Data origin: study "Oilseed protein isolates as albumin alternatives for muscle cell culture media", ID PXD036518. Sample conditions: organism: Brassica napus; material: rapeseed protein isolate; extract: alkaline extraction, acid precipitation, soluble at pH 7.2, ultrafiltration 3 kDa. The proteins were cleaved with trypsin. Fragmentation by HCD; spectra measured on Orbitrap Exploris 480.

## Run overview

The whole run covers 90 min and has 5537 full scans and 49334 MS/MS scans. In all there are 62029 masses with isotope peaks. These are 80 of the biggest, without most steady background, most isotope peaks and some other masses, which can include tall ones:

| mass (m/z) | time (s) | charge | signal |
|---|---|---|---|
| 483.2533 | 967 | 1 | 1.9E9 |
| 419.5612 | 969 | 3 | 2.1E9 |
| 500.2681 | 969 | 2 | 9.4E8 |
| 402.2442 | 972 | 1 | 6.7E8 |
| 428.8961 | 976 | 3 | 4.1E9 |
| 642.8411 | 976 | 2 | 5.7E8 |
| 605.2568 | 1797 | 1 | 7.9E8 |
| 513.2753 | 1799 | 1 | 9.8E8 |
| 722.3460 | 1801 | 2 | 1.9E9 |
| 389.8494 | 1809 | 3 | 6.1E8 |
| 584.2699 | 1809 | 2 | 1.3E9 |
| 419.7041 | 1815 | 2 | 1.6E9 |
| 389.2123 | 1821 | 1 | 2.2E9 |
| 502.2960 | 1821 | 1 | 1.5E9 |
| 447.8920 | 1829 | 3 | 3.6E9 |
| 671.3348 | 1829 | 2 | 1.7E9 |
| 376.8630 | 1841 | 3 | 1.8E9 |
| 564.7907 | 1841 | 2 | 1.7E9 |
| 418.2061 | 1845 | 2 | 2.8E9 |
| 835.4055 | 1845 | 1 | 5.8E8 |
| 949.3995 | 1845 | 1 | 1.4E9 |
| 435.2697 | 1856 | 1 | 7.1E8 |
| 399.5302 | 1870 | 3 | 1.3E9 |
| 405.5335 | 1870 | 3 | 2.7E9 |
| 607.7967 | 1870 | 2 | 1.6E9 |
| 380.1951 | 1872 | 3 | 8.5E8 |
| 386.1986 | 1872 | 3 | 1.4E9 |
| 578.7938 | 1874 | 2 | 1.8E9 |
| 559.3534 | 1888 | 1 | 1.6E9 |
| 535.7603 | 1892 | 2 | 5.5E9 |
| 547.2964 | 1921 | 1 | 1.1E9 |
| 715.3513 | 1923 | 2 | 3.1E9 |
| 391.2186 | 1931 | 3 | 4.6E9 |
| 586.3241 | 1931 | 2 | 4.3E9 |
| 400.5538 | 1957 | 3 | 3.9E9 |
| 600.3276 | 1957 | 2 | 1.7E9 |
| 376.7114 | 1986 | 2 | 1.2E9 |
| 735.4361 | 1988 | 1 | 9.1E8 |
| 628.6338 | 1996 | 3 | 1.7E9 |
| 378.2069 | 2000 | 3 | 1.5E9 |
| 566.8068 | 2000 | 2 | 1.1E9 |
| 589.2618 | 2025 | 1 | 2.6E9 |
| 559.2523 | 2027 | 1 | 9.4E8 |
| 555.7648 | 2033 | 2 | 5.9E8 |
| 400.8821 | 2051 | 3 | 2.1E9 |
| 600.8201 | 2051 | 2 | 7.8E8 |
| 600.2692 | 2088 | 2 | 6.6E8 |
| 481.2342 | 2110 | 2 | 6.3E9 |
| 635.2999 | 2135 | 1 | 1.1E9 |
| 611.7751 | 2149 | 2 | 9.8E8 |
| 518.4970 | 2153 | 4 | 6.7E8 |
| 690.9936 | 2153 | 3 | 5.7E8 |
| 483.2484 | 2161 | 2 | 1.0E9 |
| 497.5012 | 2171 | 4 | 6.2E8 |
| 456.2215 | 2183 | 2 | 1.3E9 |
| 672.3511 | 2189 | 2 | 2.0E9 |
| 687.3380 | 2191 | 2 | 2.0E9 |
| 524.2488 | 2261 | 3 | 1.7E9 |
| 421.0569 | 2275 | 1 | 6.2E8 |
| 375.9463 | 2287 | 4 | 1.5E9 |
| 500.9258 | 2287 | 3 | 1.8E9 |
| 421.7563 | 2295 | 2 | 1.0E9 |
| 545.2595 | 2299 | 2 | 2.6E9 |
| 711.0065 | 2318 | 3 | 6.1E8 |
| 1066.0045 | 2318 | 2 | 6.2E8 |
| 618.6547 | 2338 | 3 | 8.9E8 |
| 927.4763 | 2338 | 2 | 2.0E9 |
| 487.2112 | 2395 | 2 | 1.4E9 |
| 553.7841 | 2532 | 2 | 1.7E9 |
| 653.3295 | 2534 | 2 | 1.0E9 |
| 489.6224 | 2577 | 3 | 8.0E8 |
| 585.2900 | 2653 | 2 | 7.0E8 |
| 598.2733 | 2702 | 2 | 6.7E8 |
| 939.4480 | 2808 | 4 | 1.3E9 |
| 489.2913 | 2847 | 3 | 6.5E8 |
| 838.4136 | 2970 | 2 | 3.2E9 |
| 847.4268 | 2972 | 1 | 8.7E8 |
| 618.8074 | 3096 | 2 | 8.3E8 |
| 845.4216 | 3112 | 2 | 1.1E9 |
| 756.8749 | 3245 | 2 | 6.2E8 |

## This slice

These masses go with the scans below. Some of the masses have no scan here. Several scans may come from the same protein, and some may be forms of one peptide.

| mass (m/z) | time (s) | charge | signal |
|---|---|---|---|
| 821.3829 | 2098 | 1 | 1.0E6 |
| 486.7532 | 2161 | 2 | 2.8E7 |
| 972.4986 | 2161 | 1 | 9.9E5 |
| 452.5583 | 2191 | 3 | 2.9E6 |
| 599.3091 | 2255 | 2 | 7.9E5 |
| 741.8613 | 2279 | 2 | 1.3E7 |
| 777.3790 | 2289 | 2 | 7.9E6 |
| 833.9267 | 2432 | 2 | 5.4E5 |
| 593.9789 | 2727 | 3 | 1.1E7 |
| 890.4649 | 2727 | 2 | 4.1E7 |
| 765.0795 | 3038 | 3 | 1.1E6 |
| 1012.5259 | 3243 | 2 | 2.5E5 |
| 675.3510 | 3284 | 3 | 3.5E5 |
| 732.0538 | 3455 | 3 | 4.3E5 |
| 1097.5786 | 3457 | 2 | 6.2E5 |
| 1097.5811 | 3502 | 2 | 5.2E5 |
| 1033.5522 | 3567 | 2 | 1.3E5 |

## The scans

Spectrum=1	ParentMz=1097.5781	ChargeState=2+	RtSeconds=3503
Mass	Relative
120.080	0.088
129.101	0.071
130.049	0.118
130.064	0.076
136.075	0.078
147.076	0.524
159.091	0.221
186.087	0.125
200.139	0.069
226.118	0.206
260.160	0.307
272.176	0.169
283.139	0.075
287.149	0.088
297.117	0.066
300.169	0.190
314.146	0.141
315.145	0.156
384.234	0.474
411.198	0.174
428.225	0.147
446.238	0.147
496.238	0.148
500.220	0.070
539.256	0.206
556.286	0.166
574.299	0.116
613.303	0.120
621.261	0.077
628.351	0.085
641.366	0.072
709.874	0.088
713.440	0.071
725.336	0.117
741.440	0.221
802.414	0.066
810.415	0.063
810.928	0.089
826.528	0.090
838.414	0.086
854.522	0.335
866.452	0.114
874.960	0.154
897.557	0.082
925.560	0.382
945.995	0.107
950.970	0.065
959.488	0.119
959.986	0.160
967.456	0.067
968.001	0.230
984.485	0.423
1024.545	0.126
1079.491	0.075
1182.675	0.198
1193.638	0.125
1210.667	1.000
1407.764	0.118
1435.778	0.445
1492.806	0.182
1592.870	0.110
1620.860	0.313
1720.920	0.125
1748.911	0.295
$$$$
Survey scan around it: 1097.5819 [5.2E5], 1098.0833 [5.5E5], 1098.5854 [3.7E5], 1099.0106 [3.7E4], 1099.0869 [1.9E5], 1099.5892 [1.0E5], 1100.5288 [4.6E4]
Peptide: NLRPFLLAGNNPQGQQWLQ [50%]; NLRPFLIAGNNPQGQQWLQ [50%]
The I/L forms fit the peaks equally well.
Ions assigned (best match): 147.076 is y1, 260.160 is y2, 446.238 is y3, 574.299 is y4, 984.485 is y8, 384.234 is b3, 628.351 is b5, 741.440 is b6, 854.522 is b7, 925.560 is b8, 1210.667 is b11, 1435.778 is b13, 1492.806 is b14, 1620.860 is b15, 810.928 is b15++, 1748.911 is b16, 874.960 is b16++, 968.001 is b17++, 1024.545 is b18++, 130.049 is y1-NH3, 428.225 is y3-H2O, 556.286 is y4-H2O, 967.456 is y8-NH3, 1193.638 is b11-NH3, 709.874 is b13-NH3++, 802.414 is b15-NH3++, 866.452 is b16-NH3++, 959.488 is b17-NH3++, 200.139 is a2, 713.440 is a6, 826.528 is a7, 1182.675 is a11, 1592.870 is a15, 1720.920 is a16, 186.087 is QG internal, 226.118 is PQ internal, 272.176 is WL-CO internal, 283.139 is PQG internal, 287.149 is QW-CO internal, 300.169 is WL internal, 314.146 is QGQ internal, 315.145 is QW internal, 411.198 is PQGQ internal, 500.220 is GQQW internal, 539.256 is PQGQQ internal, 725.336 is PQGQQW internal, 120.080 is immonium F, 159.091 is immonium W, 959.986 is b17-NH3++ iso1

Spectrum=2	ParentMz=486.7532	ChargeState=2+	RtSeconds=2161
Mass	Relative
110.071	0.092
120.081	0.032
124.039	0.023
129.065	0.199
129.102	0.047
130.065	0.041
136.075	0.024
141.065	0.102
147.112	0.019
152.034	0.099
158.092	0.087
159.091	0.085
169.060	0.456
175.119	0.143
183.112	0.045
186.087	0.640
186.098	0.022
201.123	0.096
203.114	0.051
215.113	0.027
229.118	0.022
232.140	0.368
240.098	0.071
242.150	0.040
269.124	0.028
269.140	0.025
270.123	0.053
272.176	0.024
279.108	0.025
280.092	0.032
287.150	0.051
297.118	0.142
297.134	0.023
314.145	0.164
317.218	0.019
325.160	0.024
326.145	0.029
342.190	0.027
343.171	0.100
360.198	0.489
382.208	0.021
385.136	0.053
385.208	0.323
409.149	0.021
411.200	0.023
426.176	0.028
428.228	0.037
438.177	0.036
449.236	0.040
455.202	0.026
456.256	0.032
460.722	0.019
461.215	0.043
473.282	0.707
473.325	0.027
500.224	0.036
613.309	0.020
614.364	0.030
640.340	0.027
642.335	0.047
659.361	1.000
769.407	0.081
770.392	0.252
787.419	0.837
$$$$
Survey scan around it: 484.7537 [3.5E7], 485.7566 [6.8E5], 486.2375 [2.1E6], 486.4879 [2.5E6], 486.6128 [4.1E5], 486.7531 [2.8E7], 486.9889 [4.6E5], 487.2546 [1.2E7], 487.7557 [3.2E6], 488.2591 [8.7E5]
Peptide: GQQWLQGR [99%]
Ions assigned: 175.119 is y1, 232.140 is y2, 360.198 is y3, 473.282 is y4, 659.361 is y5, 787.419 is y6, 186.087 is b2, 314.145 is b3, 500.224 is b4, 613.309 is b5, 215.113 is y2-NH3, 342.190 is y3-H2O, 343.171 is y3-NH3, 456.256 is y4-NH3, 642.335 is y5-NH3, 770.392 is y6-NH3, 169.060 is b2-NH3, 297.118 is b3-NH3, 158.092 is a2, 242.150 is LQ internal, 428.228 is QWL internal, 159.091 is immonium W

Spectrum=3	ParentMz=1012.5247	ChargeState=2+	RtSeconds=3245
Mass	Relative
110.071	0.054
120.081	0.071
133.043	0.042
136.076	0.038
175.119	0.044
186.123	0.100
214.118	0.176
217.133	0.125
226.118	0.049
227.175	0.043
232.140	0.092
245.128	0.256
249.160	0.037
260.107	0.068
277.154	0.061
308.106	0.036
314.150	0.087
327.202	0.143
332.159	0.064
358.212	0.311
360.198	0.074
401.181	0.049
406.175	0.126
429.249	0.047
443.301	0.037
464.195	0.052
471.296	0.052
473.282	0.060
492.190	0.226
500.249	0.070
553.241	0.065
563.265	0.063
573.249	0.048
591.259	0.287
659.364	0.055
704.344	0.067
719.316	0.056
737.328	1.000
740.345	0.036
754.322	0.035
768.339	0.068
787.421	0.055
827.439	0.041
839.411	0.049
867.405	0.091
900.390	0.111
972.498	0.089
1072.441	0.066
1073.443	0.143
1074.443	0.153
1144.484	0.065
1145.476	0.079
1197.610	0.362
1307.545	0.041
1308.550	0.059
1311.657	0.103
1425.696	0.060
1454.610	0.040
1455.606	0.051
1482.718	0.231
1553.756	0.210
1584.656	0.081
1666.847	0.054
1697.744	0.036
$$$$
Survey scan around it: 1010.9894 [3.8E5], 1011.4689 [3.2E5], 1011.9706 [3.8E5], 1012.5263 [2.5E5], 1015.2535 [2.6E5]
Peptide: PFLLAGNNPQGQQWLQGR [50%]; PFLIAGNNPQGQQWLQGR [50%]
The I/L forms fit the peaks equally well.
Ions assigned (best match): 175.119 is y1, 232.140 is y2, 360.198 is y3, 473.282 is y4, 659.364 is y5, 787.421 is y6, 972.498 is y8, 1197.610 is y10, 1311.657 is y11, 1425.696 is y12, 1482.718 is y13, 1553.756 is y14, 1666.847 is y15, 245.128 is b2, 358.212 is b3, 471.296 is b4, 827.439 is b8, 217.133 is a2, 443.301 is a4, 120.081 is immonium F

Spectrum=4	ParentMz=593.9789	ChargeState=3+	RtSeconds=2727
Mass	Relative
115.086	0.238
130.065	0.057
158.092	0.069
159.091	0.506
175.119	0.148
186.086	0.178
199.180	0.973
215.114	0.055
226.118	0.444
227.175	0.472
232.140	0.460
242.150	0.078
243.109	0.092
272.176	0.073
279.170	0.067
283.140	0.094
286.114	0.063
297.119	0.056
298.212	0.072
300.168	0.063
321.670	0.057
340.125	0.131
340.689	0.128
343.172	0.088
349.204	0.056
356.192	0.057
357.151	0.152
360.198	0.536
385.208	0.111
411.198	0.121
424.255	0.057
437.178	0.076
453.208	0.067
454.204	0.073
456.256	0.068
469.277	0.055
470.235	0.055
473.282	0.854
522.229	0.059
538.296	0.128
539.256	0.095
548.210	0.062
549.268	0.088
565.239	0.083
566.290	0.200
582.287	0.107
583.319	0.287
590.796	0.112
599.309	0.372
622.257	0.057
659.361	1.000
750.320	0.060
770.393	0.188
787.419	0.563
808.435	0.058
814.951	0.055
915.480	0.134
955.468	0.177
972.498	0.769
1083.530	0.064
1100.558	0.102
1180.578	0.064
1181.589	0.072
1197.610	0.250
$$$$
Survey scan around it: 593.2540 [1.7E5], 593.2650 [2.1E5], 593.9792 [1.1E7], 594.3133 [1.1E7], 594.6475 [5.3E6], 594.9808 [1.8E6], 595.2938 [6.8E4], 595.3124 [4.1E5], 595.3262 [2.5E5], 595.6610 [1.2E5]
Peptide: LLAGNNPQGQQWLQGR [50%]; LIAGNNPQGQQWLQGR [50%]
The I/L forms fit the peaks equally well.
Ions assigned (best match): 175.119 is y1, 232.140 is y2, 360.198 is y3, 473.282 is y4, 659.361 is y5, 787.419 is y6, 915.480 is y7, 972.498 is y8, 1100.558 is y9, 1197.610 is y10, 599.309 is y10++, 227.175 is b2, 298.212 is b3, 469.277 is b5, 583.319 is b6, 808.435 is b8, 158.092 is y1-NH3, 215.114 is y2-NH3, 343.172 is y3-NH3, 456.256 is y4-NH3, 321.670 is y5-NH3++, 770.393 is y6-NH3, 955.468 is y8-NH3, 1083.530 is y9-NH3, 1180.578 is y10-NH3, 590.796 is y10-NH3++, 566.290 is b6-NH3, 199.180 is a2, 186.086 is QG internal, 226.118 is PQ internal, 242.150 is LQ internal, 243.109 is AGN internal, 272.176 is WL-CO internal, 283.140 is PQG internal, 286.114 is GNN internal, 300.168 is WL internal, 356.192 is LAGN internal, 357.151 is AGNN internal, 411.198 is PQGQ internal, 454.204 is NNPQ internal, 539.256 is PQGQQ internal, 159.091 is immonium W, 1181.589 is y10-NH3 iso1

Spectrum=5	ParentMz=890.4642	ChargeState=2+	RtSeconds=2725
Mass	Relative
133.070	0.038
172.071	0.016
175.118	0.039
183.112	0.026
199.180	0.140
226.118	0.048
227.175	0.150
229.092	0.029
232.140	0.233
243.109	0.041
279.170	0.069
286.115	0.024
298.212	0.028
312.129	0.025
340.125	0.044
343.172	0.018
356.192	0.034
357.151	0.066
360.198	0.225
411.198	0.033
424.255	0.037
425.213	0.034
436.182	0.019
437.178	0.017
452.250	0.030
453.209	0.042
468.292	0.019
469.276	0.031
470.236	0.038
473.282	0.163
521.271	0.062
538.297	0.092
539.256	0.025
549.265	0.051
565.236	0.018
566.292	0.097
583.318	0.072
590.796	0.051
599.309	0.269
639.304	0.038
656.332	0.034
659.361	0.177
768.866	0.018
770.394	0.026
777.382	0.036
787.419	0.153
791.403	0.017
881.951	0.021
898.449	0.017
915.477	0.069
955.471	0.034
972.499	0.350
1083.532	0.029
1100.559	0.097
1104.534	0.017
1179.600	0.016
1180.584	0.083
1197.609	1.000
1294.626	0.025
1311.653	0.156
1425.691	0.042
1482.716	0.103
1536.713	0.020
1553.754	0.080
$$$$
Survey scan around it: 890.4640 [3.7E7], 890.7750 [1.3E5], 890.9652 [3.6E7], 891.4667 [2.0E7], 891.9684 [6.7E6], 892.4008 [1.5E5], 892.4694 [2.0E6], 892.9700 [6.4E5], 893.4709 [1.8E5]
Peptide: LLAGNNPQGQQWLQGR [50%]; LIAGNNPQGQQWLQGR [50%]
The I/L forms fit the peaks equally well.
Ions assigned (best match): 175.118 is y1, 232.140 is y2, 360.198 is y3, 473.282 is y4, 659.361 is y5, 787.419 is y6, 915.477 is y7, 972.499 is y8, 1100.559 is y9, 1197.609 is y10, 599.309 is y10++, 1311.653 is y11, 656.332 is y11++, 1425.691 is y12, 1482.716 is y13, 1553.754 is y14, 777.382 is y14++, 227.175 is b2, 298.212 is b3, 469.276 is b5, 583.318 is b6, 343.172 is y3-NH3, 770.394 is y6-NH3, 898.449 is y7-NH3, 955.471 is y8-NH3, 1083.532 is y9-NH3, 1180.584 is y10-NH3, 590.796 is y10-NH3++, 1294.626 is y11-NH3, 1536.713 is y14-NH3, 768.866 is y14-NH3++, 452.250 is b5-NH3, 566.292 is b6-NH3, 791.403 is b8-NH3, 1104.534 is b11-NH3, 199.180 is a2, 881.951 is p-NH3++, 172.071 is GN internal, 226.118 is PQ internal, 229.092 is NN internal, 243.109 is AGN internal, 286.115 is GNN internal, 356.192 is LAGN internal, 357.151 is AGNN internal, 411.198 is PQGQ internal, 539.256 is PQGQQ internal

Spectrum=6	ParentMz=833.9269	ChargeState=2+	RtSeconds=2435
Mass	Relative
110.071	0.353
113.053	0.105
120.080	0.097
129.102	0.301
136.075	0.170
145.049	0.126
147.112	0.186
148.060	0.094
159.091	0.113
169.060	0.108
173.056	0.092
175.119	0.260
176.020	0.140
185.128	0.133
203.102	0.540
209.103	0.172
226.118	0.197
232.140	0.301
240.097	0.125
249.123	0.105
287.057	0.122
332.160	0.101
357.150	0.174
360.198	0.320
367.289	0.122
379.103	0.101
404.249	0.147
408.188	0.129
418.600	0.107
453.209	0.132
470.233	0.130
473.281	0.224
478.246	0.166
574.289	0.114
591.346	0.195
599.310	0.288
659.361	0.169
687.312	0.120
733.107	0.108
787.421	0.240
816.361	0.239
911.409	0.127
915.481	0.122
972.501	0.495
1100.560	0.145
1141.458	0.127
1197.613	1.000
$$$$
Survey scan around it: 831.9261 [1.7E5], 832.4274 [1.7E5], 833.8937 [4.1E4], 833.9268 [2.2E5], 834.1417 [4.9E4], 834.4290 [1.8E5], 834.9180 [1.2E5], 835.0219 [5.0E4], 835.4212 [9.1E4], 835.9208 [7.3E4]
Peptide: LAGNNPQGQQWLQGR [50%]; IAGNNPQGQQWLQGR [50%]
The I/L forms fit the peaks equally well.
Ions assigned (best match): 175.119 is y1, 232.140 is y2, 360.198 is y3, 473.281 is y4, 659.361 is y5, 787.421 is y6, 915.481 is y7, 972.501 is y8, 1100.560 is y9, 1197.613 is y10, 599.310 is y10++, 185.128 is b2, 470.233 is b5, 478.246 is y8-NH3++, 453.209 is b5-NH3, 226.118 is PQ internal, 357.150 is AGNN internal, 159.091 is immonium W

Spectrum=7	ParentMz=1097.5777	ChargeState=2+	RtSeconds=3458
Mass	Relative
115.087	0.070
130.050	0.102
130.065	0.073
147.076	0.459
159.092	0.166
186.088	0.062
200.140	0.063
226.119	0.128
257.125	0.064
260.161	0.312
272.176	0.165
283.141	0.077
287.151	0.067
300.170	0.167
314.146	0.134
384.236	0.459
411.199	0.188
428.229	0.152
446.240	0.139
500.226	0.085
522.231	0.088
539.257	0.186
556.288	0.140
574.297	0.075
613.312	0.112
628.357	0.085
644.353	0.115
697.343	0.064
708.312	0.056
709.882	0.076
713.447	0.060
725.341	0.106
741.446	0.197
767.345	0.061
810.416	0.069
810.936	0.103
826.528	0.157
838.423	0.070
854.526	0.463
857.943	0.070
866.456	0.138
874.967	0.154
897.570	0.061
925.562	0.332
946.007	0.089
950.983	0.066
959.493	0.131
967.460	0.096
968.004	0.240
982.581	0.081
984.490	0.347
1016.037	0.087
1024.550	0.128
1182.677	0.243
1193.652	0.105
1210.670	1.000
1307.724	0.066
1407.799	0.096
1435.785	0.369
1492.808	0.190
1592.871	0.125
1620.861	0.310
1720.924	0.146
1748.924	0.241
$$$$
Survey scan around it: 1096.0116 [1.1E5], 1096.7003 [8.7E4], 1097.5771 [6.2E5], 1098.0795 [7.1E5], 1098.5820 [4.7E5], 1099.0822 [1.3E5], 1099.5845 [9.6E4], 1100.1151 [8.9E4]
Peptide: NLRPFLLAGNNPQGQQWLQ [50%]; NLRPFLIAGNNPQGQQWLQ [50%]
The I/L forms fit the peaks equally well.
Ions assigned (best match): 147.076 is y1, 260.161 is y2, 446.240 is y3, 574.297 is y4, 984.490 is y8, 384.236 is b3, 628.357 is b5, 741.446 is b6, 854.526 is b7, 925.562 is b8, 982.581 is b9, 1210.670 is b11, 1307.724 is b12, 1435.785 is b13, 1492.808 is b14, 1620.861 is b15, 810.936 is b15++, 1748.924 is b16, 874.967 is b16++, 968.004 is b17++, 1024.550 is b18++, 130.050 is y1-NH3, 428.229 is y3-H2O, 556.288 is y4-H2O, 967.460 is y8-NH3, 1193.652 is b11-NH3, 709.882 is b13-NH3++, 866.456 is b16-NH3++, 959.493 is b17-NH3++, 1016.037 is b18-NH3++, 200.140 is a2, 713.447 is a6, 826.528 is a7, 897.570 is a8, 1182.677 is a11, 1592.871 is a15, 1720.924 is a16, 186.088 is QG internal, 226.119 is PQ internal, 257.125 is QQ internal, 272.176 is WL-CO internal, 283.141 is PQG internal, 300.170 is WL internal, 314.146 is QGQ internal, 411.199 is PQGQ internal, 500.226 is GQQW internal, 539.257 is PQGQQ internal, 725.341 is PQGQQW internal, 159.092 is immonium W

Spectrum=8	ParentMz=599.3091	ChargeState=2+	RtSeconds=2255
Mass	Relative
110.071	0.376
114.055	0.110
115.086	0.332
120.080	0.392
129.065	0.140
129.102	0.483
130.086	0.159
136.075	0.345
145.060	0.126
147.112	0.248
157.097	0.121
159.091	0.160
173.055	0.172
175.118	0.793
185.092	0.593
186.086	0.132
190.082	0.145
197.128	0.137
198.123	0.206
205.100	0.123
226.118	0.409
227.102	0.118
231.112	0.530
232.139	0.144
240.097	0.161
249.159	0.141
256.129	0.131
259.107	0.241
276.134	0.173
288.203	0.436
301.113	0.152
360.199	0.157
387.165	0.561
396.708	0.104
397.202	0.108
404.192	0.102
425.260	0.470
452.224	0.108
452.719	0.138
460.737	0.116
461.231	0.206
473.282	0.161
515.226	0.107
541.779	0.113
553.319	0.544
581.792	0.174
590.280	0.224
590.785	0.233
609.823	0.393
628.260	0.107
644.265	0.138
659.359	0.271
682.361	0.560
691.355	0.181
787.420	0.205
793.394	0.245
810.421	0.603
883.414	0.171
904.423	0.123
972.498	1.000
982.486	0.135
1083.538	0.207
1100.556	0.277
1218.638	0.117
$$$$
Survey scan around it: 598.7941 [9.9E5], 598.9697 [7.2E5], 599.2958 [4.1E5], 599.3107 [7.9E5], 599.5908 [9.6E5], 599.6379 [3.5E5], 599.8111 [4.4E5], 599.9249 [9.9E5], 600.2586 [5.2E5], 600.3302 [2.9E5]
Compared with scan 2, the neutral mass is about 225.11 Da heavier. The peaks in common include that scan's y1, y2, y3, y4, y5 and y6.
Peptide: PQGQQWLQGR [99%]
Ions assigned: 175.118 is y1, 232.139 is y2, 360.199 is y3, 473.282 is y4, 659.359 is y5, 787.420 is y6, 972.498 is y8, 1100.556 is y9, 226.118 is b2, 1083.538 is y9-NH3, 198.123 is a2, 159.091 is immonium W

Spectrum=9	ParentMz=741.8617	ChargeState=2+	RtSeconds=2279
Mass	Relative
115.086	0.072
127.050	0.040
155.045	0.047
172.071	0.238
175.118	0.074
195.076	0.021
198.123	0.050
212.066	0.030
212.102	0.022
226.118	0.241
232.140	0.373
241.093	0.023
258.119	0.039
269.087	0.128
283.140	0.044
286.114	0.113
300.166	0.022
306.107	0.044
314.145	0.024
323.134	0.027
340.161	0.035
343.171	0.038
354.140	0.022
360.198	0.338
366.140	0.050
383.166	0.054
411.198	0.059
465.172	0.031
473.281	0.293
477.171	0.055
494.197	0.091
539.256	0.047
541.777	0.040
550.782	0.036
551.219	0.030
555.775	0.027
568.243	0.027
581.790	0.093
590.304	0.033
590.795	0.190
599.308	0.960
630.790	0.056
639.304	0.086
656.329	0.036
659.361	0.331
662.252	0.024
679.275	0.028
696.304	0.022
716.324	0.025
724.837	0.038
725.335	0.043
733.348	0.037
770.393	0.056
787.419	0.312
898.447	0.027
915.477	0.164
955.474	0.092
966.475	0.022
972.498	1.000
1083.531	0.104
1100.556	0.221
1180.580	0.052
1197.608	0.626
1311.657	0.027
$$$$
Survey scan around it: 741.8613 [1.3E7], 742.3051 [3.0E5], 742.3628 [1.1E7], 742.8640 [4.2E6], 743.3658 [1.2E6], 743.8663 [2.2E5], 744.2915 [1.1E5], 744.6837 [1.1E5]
Relative to scan 8, this peptide measures about 285.11 Da heavier. The peaks in common include that scan's y1, y2, y3, y4, y5, y6, y8 and y9.
Peptide: GNNPQGQQWLQGR [99%]
Ions assigned: 175.118 is y1, 232.140 is y2, 360.198 is y3, 473.281 is y4, 659.361 is y5, 787.419 is y6, 915.477 is y7, 972.498 is y8, 1100.556 is y9, 550.782 is y9++, 1197.608 is y10, 599.308 is y10++, 1311.657 is y11, 656.329 is y11++, 172.071 is b2, 286.114 is b3, 383.166 is b4, 568.243 is b6, 696.304 is b7, 343.171 is y3-NH3, 770.393 is y6-NH3, 898.447 is y7-NH3, 955.474 is y8-NH3, 1083.531 is y9-NH3, 1180.580 is y10-NH3, 590.795 is y10-NH3++, 155.045 is b2-NH3, 269.087 is b3-NH3, 366.140 is b4-NH3, 494.197 is b5-NH3, 551.219 is b6-NH3, 679.275 is b7-NH3, 258.119 is a3, 733.348 is p-NH3++, 198.123 is PQ-CO internal, 212.102 is NP internal, 226.118 is PQ internal, 283.140 is PQG internal, 314.145 is QGQ internal, 340.161 is NPQ internal, 411.198 is PQGQ internal, 539.256 is PQGQQ internal, 725.335 is PQGQQW internal

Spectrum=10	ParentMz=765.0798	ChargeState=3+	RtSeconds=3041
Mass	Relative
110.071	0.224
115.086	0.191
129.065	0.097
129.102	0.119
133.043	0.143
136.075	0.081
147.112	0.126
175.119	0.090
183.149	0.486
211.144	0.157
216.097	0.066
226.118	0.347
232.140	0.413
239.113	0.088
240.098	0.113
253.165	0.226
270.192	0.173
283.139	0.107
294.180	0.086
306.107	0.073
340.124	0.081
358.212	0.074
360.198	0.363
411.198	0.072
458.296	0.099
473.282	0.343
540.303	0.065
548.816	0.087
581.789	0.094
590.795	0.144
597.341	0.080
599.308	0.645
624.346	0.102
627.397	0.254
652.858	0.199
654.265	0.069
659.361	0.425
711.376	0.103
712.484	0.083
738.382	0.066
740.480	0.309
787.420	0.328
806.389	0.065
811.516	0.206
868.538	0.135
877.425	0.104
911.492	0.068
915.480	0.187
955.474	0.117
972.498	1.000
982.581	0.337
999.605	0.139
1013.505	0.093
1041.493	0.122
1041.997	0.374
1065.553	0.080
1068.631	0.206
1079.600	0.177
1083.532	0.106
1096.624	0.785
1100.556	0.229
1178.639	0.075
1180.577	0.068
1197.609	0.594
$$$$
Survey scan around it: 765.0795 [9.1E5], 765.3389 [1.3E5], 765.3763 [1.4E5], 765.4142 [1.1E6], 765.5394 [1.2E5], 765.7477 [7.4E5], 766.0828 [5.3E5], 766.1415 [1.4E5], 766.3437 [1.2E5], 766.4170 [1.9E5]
Peptide: LRPFLLAGNNPQGQQWLQGR [50%]; LRPFLIAGNNPQGQQWLQGR [50%]
The I/L forms fit the peaks equally well.
Ions assigned (best match): 175.119 is y1, 232.140 is y2, 360.198 is y3, 473.282 is y4, 659.361 is y5, 787.420 is y6, 915.480 is y7, 972.498 is y8, 1100.556 is y9, 1197.609 is y10, 599.308 is y10++, 270.192 is b2, 627.397 is b5, 740.480 is b6, 811.516 is b7, 868.538 is b8, 982.581 is b9, 1096.624 is b10, 548.816 is b10++, 597.341 is b11++, 955.474 is y8-NH3, 1083.532 is y9-NH3, 1180.577 is y10-NH3, 590.795 is y10-NH3++, 253.165 is b2-NH3, 1079.600 is b10-NH3, 540.303 is b10-NH3++, 652.858 is b12-NH3++, 712.484 is a6, 1068.631 is a10, 129.065 is AG internal, 226.118 is PQ internal, 283.139 is PQG internal, 358.212 is PFL internal, 411.198 is PQGQ internal

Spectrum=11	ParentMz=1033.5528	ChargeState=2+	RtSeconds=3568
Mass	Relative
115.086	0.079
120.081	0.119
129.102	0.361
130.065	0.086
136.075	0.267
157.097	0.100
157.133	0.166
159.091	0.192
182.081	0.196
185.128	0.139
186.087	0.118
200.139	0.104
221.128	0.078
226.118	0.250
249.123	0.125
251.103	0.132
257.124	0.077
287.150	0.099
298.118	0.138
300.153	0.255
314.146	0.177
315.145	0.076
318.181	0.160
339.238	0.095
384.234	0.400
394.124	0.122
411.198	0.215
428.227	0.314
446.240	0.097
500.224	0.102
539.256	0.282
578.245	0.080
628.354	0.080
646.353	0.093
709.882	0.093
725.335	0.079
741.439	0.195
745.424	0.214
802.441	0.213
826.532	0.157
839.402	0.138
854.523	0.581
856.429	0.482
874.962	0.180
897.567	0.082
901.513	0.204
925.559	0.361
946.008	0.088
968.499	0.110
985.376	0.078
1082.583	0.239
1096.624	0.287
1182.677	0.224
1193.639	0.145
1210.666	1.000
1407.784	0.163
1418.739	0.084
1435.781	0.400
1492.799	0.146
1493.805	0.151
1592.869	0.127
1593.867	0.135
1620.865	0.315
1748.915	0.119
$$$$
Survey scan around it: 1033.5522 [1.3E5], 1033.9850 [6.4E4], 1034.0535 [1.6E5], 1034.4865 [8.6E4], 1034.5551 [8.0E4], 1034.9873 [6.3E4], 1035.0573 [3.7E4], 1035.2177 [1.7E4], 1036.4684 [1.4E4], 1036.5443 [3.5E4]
Peptide: NLRPFLLAGNNPQGQQWL [50%]; NLRPFLIAGNNPQGQQWL [50%]
The I/L forms fit the peaks equally well.
Ions assigned (best match): 318.181 is y2, 446.240 is y3, 856.429 is y7, 384.234 is b3, 628.354 is b5, 741.439 is b6, 854.523 is b7, 925.559 is b8, 1096.624 is b10, 1210.666 is b11, 1435.781 is b13, 1492.799 is b14, 1620.865 is b15, 1748.915 is b16, 874.962 is b16++, 428.227 is y3-H2O, 839.402 is y7-NH3, 1193.639 is b11-NH3, 1418.739 is b13-NH3, 709.882 is b13-NH3++, 200.139 is a2, 826.532 is a7, 897.567 is a8, 1182.677 is a11, 1407.784 is a13, 1592.869 is a15, 157.133 is LA-CO internal, 185.128 is LA internal, 186.087 is QG internal, 226.118 is PQ internal, 257.124 is QQ internal, 287.150 is QW-CO internal, 314.146 is QGQ internal, 315.145 is QW internal, 411.198 is PQGQ internal, 500.224 is GQQW internal, 539.256 is PQGQQ internal, 725.335 is PQGQQW internal, 120.081 is immonium F, 159.091 is immonium W, 1493.805 is b14 iso1, 1593.867 is a15 iso1

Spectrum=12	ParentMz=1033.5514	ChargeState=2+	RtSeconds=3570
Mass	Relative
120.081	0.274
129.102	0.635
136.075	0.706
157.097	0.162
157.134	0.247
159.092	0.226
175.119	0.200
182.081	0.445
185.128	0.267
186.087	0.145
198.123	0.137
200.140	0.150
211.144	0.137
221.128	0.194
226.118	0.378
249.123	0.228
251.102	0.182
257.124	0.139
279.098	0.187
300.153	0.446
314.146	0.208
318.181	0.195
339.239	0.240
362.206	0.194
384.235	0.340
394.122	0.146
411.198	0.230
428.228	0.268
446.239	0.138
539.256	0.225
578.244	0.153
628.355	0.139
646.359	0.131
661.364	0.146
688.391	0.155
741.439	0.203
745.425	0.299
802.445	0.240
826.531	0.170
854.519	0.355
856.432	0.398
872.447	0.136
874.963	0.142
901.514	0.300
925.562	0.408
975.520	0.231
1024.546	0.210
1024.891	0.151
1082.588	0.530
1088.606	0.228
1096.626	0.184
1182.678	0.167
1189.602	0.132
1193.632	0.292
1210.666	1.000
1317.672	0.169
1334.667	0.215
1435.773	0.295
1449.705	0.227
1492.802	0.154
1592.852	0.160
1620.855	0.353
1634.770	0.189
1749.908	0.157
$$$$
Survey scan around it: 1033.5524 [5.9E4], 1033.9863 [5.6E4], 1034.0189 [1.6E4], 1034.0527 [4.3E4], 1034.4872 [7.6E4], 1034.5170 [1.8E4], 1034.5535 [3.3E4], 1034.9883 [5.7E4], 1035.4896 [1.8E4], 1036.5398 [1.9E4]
Peptide: NLRPFLLAGNNPQGQQWL [50%]; NLRPFLIAGNNPQGQQWL [50%]
The I/L forms fit the peaks equally well.
Ions assigned (best match): 318.181 is y2, 446.239 is y3, 856.432 is y7, 384.235 is b3, 628.355 is b5, 741.439 is b6, 854.519 is b7, 925.562 is b8, 1096.626 is b10, 1210.666 is b11, 1435.773 is b13, 1492.802 is b14, 1620.855 is b15, 874.963 is b16++, 428.228 is y3-H2O, 1193.632 is b11-NH3, 200.140 is a2, 826.531 is a7, 1182.678 is a11, 1592.852 is a15, 1024.546 is p-H2O++, 314.146 is QGQ internal, 411.198 is PQGQ internal, 539.256 is PQGQQ internal, 120.081 is immonium F, 159.092 is immonium W

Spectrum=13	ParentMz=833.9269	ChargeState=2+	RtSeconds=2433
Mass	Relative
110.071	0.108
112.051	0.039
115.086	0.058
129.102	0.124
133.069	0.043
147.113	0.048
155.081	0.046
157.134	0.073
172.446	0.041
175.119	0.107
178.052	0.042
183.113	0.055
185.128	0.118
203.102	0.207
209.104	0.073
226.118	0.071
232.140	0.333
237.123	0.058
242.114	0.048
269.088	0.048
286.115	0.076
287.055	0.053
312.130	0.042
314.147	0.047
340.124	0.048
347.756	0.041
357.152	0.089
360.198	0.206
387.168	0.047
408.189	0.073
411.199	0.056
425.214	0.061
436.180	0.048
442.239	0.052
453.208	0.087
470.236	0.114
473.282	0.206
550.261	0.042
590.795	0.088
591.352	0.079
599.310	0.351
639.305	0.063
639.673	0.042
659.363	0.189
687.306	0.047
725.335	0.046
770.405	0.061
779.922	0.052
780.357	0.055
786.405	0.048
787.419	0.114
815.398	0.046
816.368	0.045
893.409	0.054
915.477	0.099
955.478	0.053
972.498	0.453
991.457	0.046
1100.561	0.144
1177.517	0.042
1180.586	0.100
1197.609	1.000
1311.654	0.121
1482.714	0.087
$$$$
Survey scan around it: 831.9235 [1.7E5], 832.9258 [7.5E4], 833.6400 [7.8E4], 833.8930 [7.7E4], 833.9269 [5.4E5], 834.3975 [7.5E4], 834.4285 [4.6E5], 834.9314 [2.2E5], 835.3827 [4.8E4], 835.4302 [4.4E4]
Peptide: LAGNNPQGQQWLQGR [50%]; IAGNNPQGQQWLQGR [50%]
The I/L forms fit the peaks equally well.
Ions assigned (best match): 175.119 is y1, 232.140 is y2, 360.198 is y3, 473.282 is y4, 659.363 is y5, 787.419 is y6, 915.477 is y7, 972.498 is y8, 1100.561 is y9, 1197.609 is y10, 599.310 is y10++, 1311.654 is y11, 1482.714 is y13, 185.128 is b2, 470.236 is b5, 955.478 is y8-NH3, 1180.586 is y10-NH3, 590.795 is y10-NH3++, 453.208 is b5-NH3, 550.261 is b6-NH3, 991.457 is b10-NH3, 157.134 is a2, 442.239 is a5, 226.118 is PQ internal, 286.115 is GNN internal, 314.147 is QGQ internal, 357.152 is AGNN internal, 411.199 is PQGQ internal, 725.335 is PQGQQW internal

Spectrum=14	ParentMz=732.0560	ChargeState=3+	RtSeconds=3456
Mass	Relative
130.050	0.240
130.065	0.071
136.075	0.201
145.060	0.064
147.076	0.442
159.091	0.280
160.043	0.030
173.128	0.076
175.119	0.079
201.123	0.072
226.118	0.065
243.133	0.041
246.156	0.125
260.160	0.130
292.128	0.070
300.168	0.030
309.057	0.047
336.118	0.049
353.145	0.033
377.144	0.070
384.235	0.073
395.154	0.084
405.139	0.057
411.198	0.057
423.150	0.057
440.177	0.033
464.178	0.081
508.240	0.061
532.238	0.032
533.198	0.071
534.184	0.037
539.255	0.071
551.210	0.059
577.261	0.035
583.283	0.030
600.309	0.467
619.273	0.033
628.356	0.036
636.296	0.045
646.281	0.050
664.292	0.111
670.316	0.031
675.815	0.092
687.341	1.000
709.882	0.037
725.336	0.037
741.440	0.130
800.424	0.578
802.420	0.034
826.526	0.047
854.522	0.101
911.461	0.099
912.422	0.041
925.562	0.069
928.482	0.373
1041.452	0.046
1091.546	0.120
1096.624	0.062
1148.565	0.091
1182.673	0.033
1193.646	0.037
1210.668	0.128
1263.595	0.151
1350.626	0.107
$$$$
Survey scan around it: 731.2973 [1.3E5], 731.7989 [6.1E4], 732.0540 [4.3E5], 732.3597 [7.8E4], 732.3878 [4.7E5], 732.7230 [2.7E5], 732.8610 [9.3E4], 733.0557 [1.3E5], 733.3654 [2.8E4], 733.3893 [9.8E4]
Peptide: NLRPFLLAGNNPQGQQWLQ [50%]; NLRPFLIAGNNPQGQQWLQ [50%]
The I/L forms fit the peaks equally well.
Ions assigned (best match): 147.076 is y1, 260.160 is y2, 384.235 is b3, 628.356 is b5, 741.440 is b6, 854.522 is b7, 925.562 is b8, 1096.624 is b10, 1210.668 is b11, 130.050 is y1-NH3, 243.133 is y2-NH3, 1193.646 is b11-NH3, 709.882 is b13-NH3++, 802.420 is b15-NH3++, 826.526 is a7, 1182.673 is a11, 411.198 is PQGQ internal, 539.255 is PQGQQ internal, 725.336 is PQGQQW internal, 159.091 is immonium W

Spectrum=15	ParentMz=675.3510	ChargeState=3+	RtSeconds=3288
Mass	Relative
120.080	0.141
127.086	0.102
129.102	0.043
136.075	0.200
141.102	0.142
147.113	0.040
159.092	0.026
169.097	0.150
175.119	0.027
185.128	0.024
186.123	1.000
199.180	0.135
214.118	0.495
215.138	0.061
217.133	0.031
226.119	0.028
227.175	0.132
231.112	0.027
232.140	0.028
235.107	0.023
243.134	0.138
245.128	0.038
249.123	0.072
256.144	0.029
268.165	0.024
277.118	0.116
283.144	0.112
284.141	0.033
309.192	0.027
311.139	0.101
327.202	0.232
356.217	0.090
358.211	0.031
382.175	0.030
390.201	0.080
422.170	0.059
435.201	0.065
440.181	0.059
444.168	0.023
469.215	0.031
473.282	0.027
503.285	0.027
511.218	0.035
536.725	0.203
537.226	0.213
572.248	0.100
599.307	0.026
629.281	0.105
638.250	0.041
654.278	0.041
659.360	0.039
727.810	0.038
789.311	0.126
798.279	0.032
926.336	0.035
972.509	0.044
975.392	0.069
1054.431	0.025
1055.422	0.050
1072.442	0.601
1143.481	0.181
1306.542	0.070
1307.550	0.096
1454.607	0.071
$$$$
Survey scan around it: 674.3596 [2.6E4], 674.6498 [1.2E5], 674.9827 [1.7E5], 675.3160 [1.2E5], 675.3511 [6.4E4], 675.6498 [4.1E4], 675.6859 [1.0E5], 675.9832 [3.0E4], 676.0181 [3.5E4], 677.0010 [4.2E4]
Peptide: PFLLAGNNPQGQQWLQGR [40%]; PFLIAGNNPQGQQWLQGR [40%]
The I/L forms fit the peaks equally well.
Ions assigned (best match): 175.119 is y1, 232.140 is y2, 473.282 is y4, 659.360 is y5, 599.307 is y10++, 245.128 is b2, 358.211 is b3, 217.133 is a2, 120.080 is immonium F, 159.092 is immonium W

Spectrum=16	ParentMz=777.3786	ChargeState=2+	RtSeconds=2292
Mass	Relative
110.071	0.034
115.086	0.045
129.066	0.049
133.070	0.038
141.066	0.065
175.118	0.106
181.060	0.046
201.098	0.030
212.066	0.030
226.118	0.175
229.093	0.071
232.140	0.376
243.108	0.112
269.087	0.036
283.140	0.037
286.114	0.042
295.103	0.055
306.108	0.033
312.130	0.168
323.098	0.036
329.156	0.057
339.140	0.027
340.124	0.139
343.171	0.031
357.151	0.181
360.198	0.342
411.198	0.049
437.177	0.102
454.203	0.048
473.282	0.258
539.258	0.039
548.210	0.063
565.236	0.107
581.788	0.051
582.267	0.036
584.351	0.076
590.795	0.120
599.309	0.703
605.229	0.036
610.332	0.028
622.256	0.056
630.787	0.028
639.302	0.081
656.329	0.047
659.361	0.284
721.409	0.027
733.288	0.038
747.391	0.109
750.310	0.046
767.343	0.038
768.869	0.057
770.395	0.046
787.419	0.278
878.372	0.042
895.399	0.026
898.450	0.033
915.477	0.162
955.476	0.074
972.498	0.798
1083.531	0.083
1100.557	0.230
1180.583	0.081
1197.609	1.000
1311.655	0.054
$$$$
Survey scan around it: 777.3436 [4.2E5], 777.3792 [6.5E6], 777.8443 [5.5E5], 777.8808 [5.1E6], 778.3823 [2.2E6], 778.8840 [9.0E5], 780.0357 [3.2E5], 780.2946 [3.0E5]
Relative to scan 9, the neutral mass is about 71.03 Da heavier. The peaks in common include scan 9's y6, y7, y8, y9, y10, y10++, y11 and y11++. Moved by the same mass: that scan's b2 to 243.108 (b3 here), b3 to 357.151 (b4 here), b4 to 454.203 (b5 here), b7 to 767.343 (b8 here).
Peptide: AGNNPQGQQWLQGR [99%]
Ions assigned: 175.118 is y1, 232.140 is y2, 360.198 is y3, 473.282 is y4, 659.361 is y5, 787.419 is y6, 915.477 is y7, 972.498 is y8, 1100.557 is y9, 1197.609 is y10, 599.309 is y10++, 1311.655 is y11, 656.329 is y11++, 129.066 is b2, 243.108 is b3, 357.151 is b4, 454.203 is b5, 582.267 is b6, 767.343 is b8, 895.399 is b9, 343.171 is y3-NH3, 770.395 is y6-NH3, 898.450 is y7-NH3, 955.476 is y8-NH3, 1083.531 is y9-NH3, 1180.583 is y10-NH3, 590.795 is y10-NH3++, 339.140 is b4-H2O, 340.124 is b4-NH3, 437.177 is b5-NH3, 565.236 is b6-NH3, 622.256 is b7-NH3, 750.310 is b8-NH3, 878.372 is b9-NH3, 329.156 is a4, 768.869 is p-NH3++, 201.098 is NN-CO internal, 226.118 is PQ internal, 229.093 is NN internal, 283.140 is PQG internal, 286.114 is GNN internal, 411.198 is PQGQ internal, 539.258 is PQGQQ internal

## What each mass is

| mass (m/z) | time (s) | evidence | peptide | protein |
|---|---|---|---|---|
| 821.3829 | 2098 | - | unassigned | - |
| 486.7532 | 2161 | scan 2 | GQQWLQGR | CRU4 |
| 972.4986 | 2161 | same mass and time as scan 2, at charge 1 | GQQWLQGR | CRU4 |
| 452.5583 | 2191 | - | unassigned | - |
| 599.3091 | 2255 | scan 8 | PQGQQWLQGR | CRU4 |
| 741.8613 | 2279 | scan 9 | GNNPQGQQWLQGR | CRU4 |
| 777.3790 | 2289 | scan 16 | AGNNPQGQQWLQGR | CRU4 |
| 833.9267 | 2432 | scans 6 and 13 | LAGNNPQGQQWLQGR (I or L uncertain) | CRU4 |
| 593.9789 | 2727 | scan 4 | LLAGNNPQGQQWLQGR (I or L uncertain) | CRU4 |
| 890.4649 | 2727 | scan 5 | LLAGNNPQGQQWLQGR (I or L uncertain) | CRU4 |
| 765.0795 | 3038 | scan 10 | LRPFLLAGNNPQGQQWLQGR (I or L uncertain) | CRU4 |
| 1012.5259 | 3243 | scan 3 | PFLLAGNNPQGQQWLQGR (I or L uncertain) | CRU4 |
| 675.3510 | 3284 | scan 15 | PFLLAGNNPQGQQWLQGR (only a guess) | CRU4, if the peptide is right |
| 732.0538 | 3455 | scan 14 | NLRPFLLAGNNPQGQQWLQ (I or L uncertain) | CRU4 |
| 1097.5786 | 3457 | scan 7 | NLRPFLLAGNNPQGQQWLQ (I or L uncertain) | CRU4 |
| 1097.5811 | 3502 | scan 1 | NLRPFLLAGNNPQGQQWLQ (I or L uncertain) | CRU4 |
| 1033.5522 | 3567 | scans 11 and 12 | NLRPFLLAGNNPQGQQWL (I or L uncertain) | CRU4 |

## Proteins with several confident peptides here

- Scans 1, 2, 3, 4, 5, 6, 7, 8, 9, 10, 11, 12, 13, 14 and 16: 10 peptides of Cruciferin CRU4 (CRU4, P33522). These scans cover residues 187-207 of its 465 residues. Scan 15 may belong here too.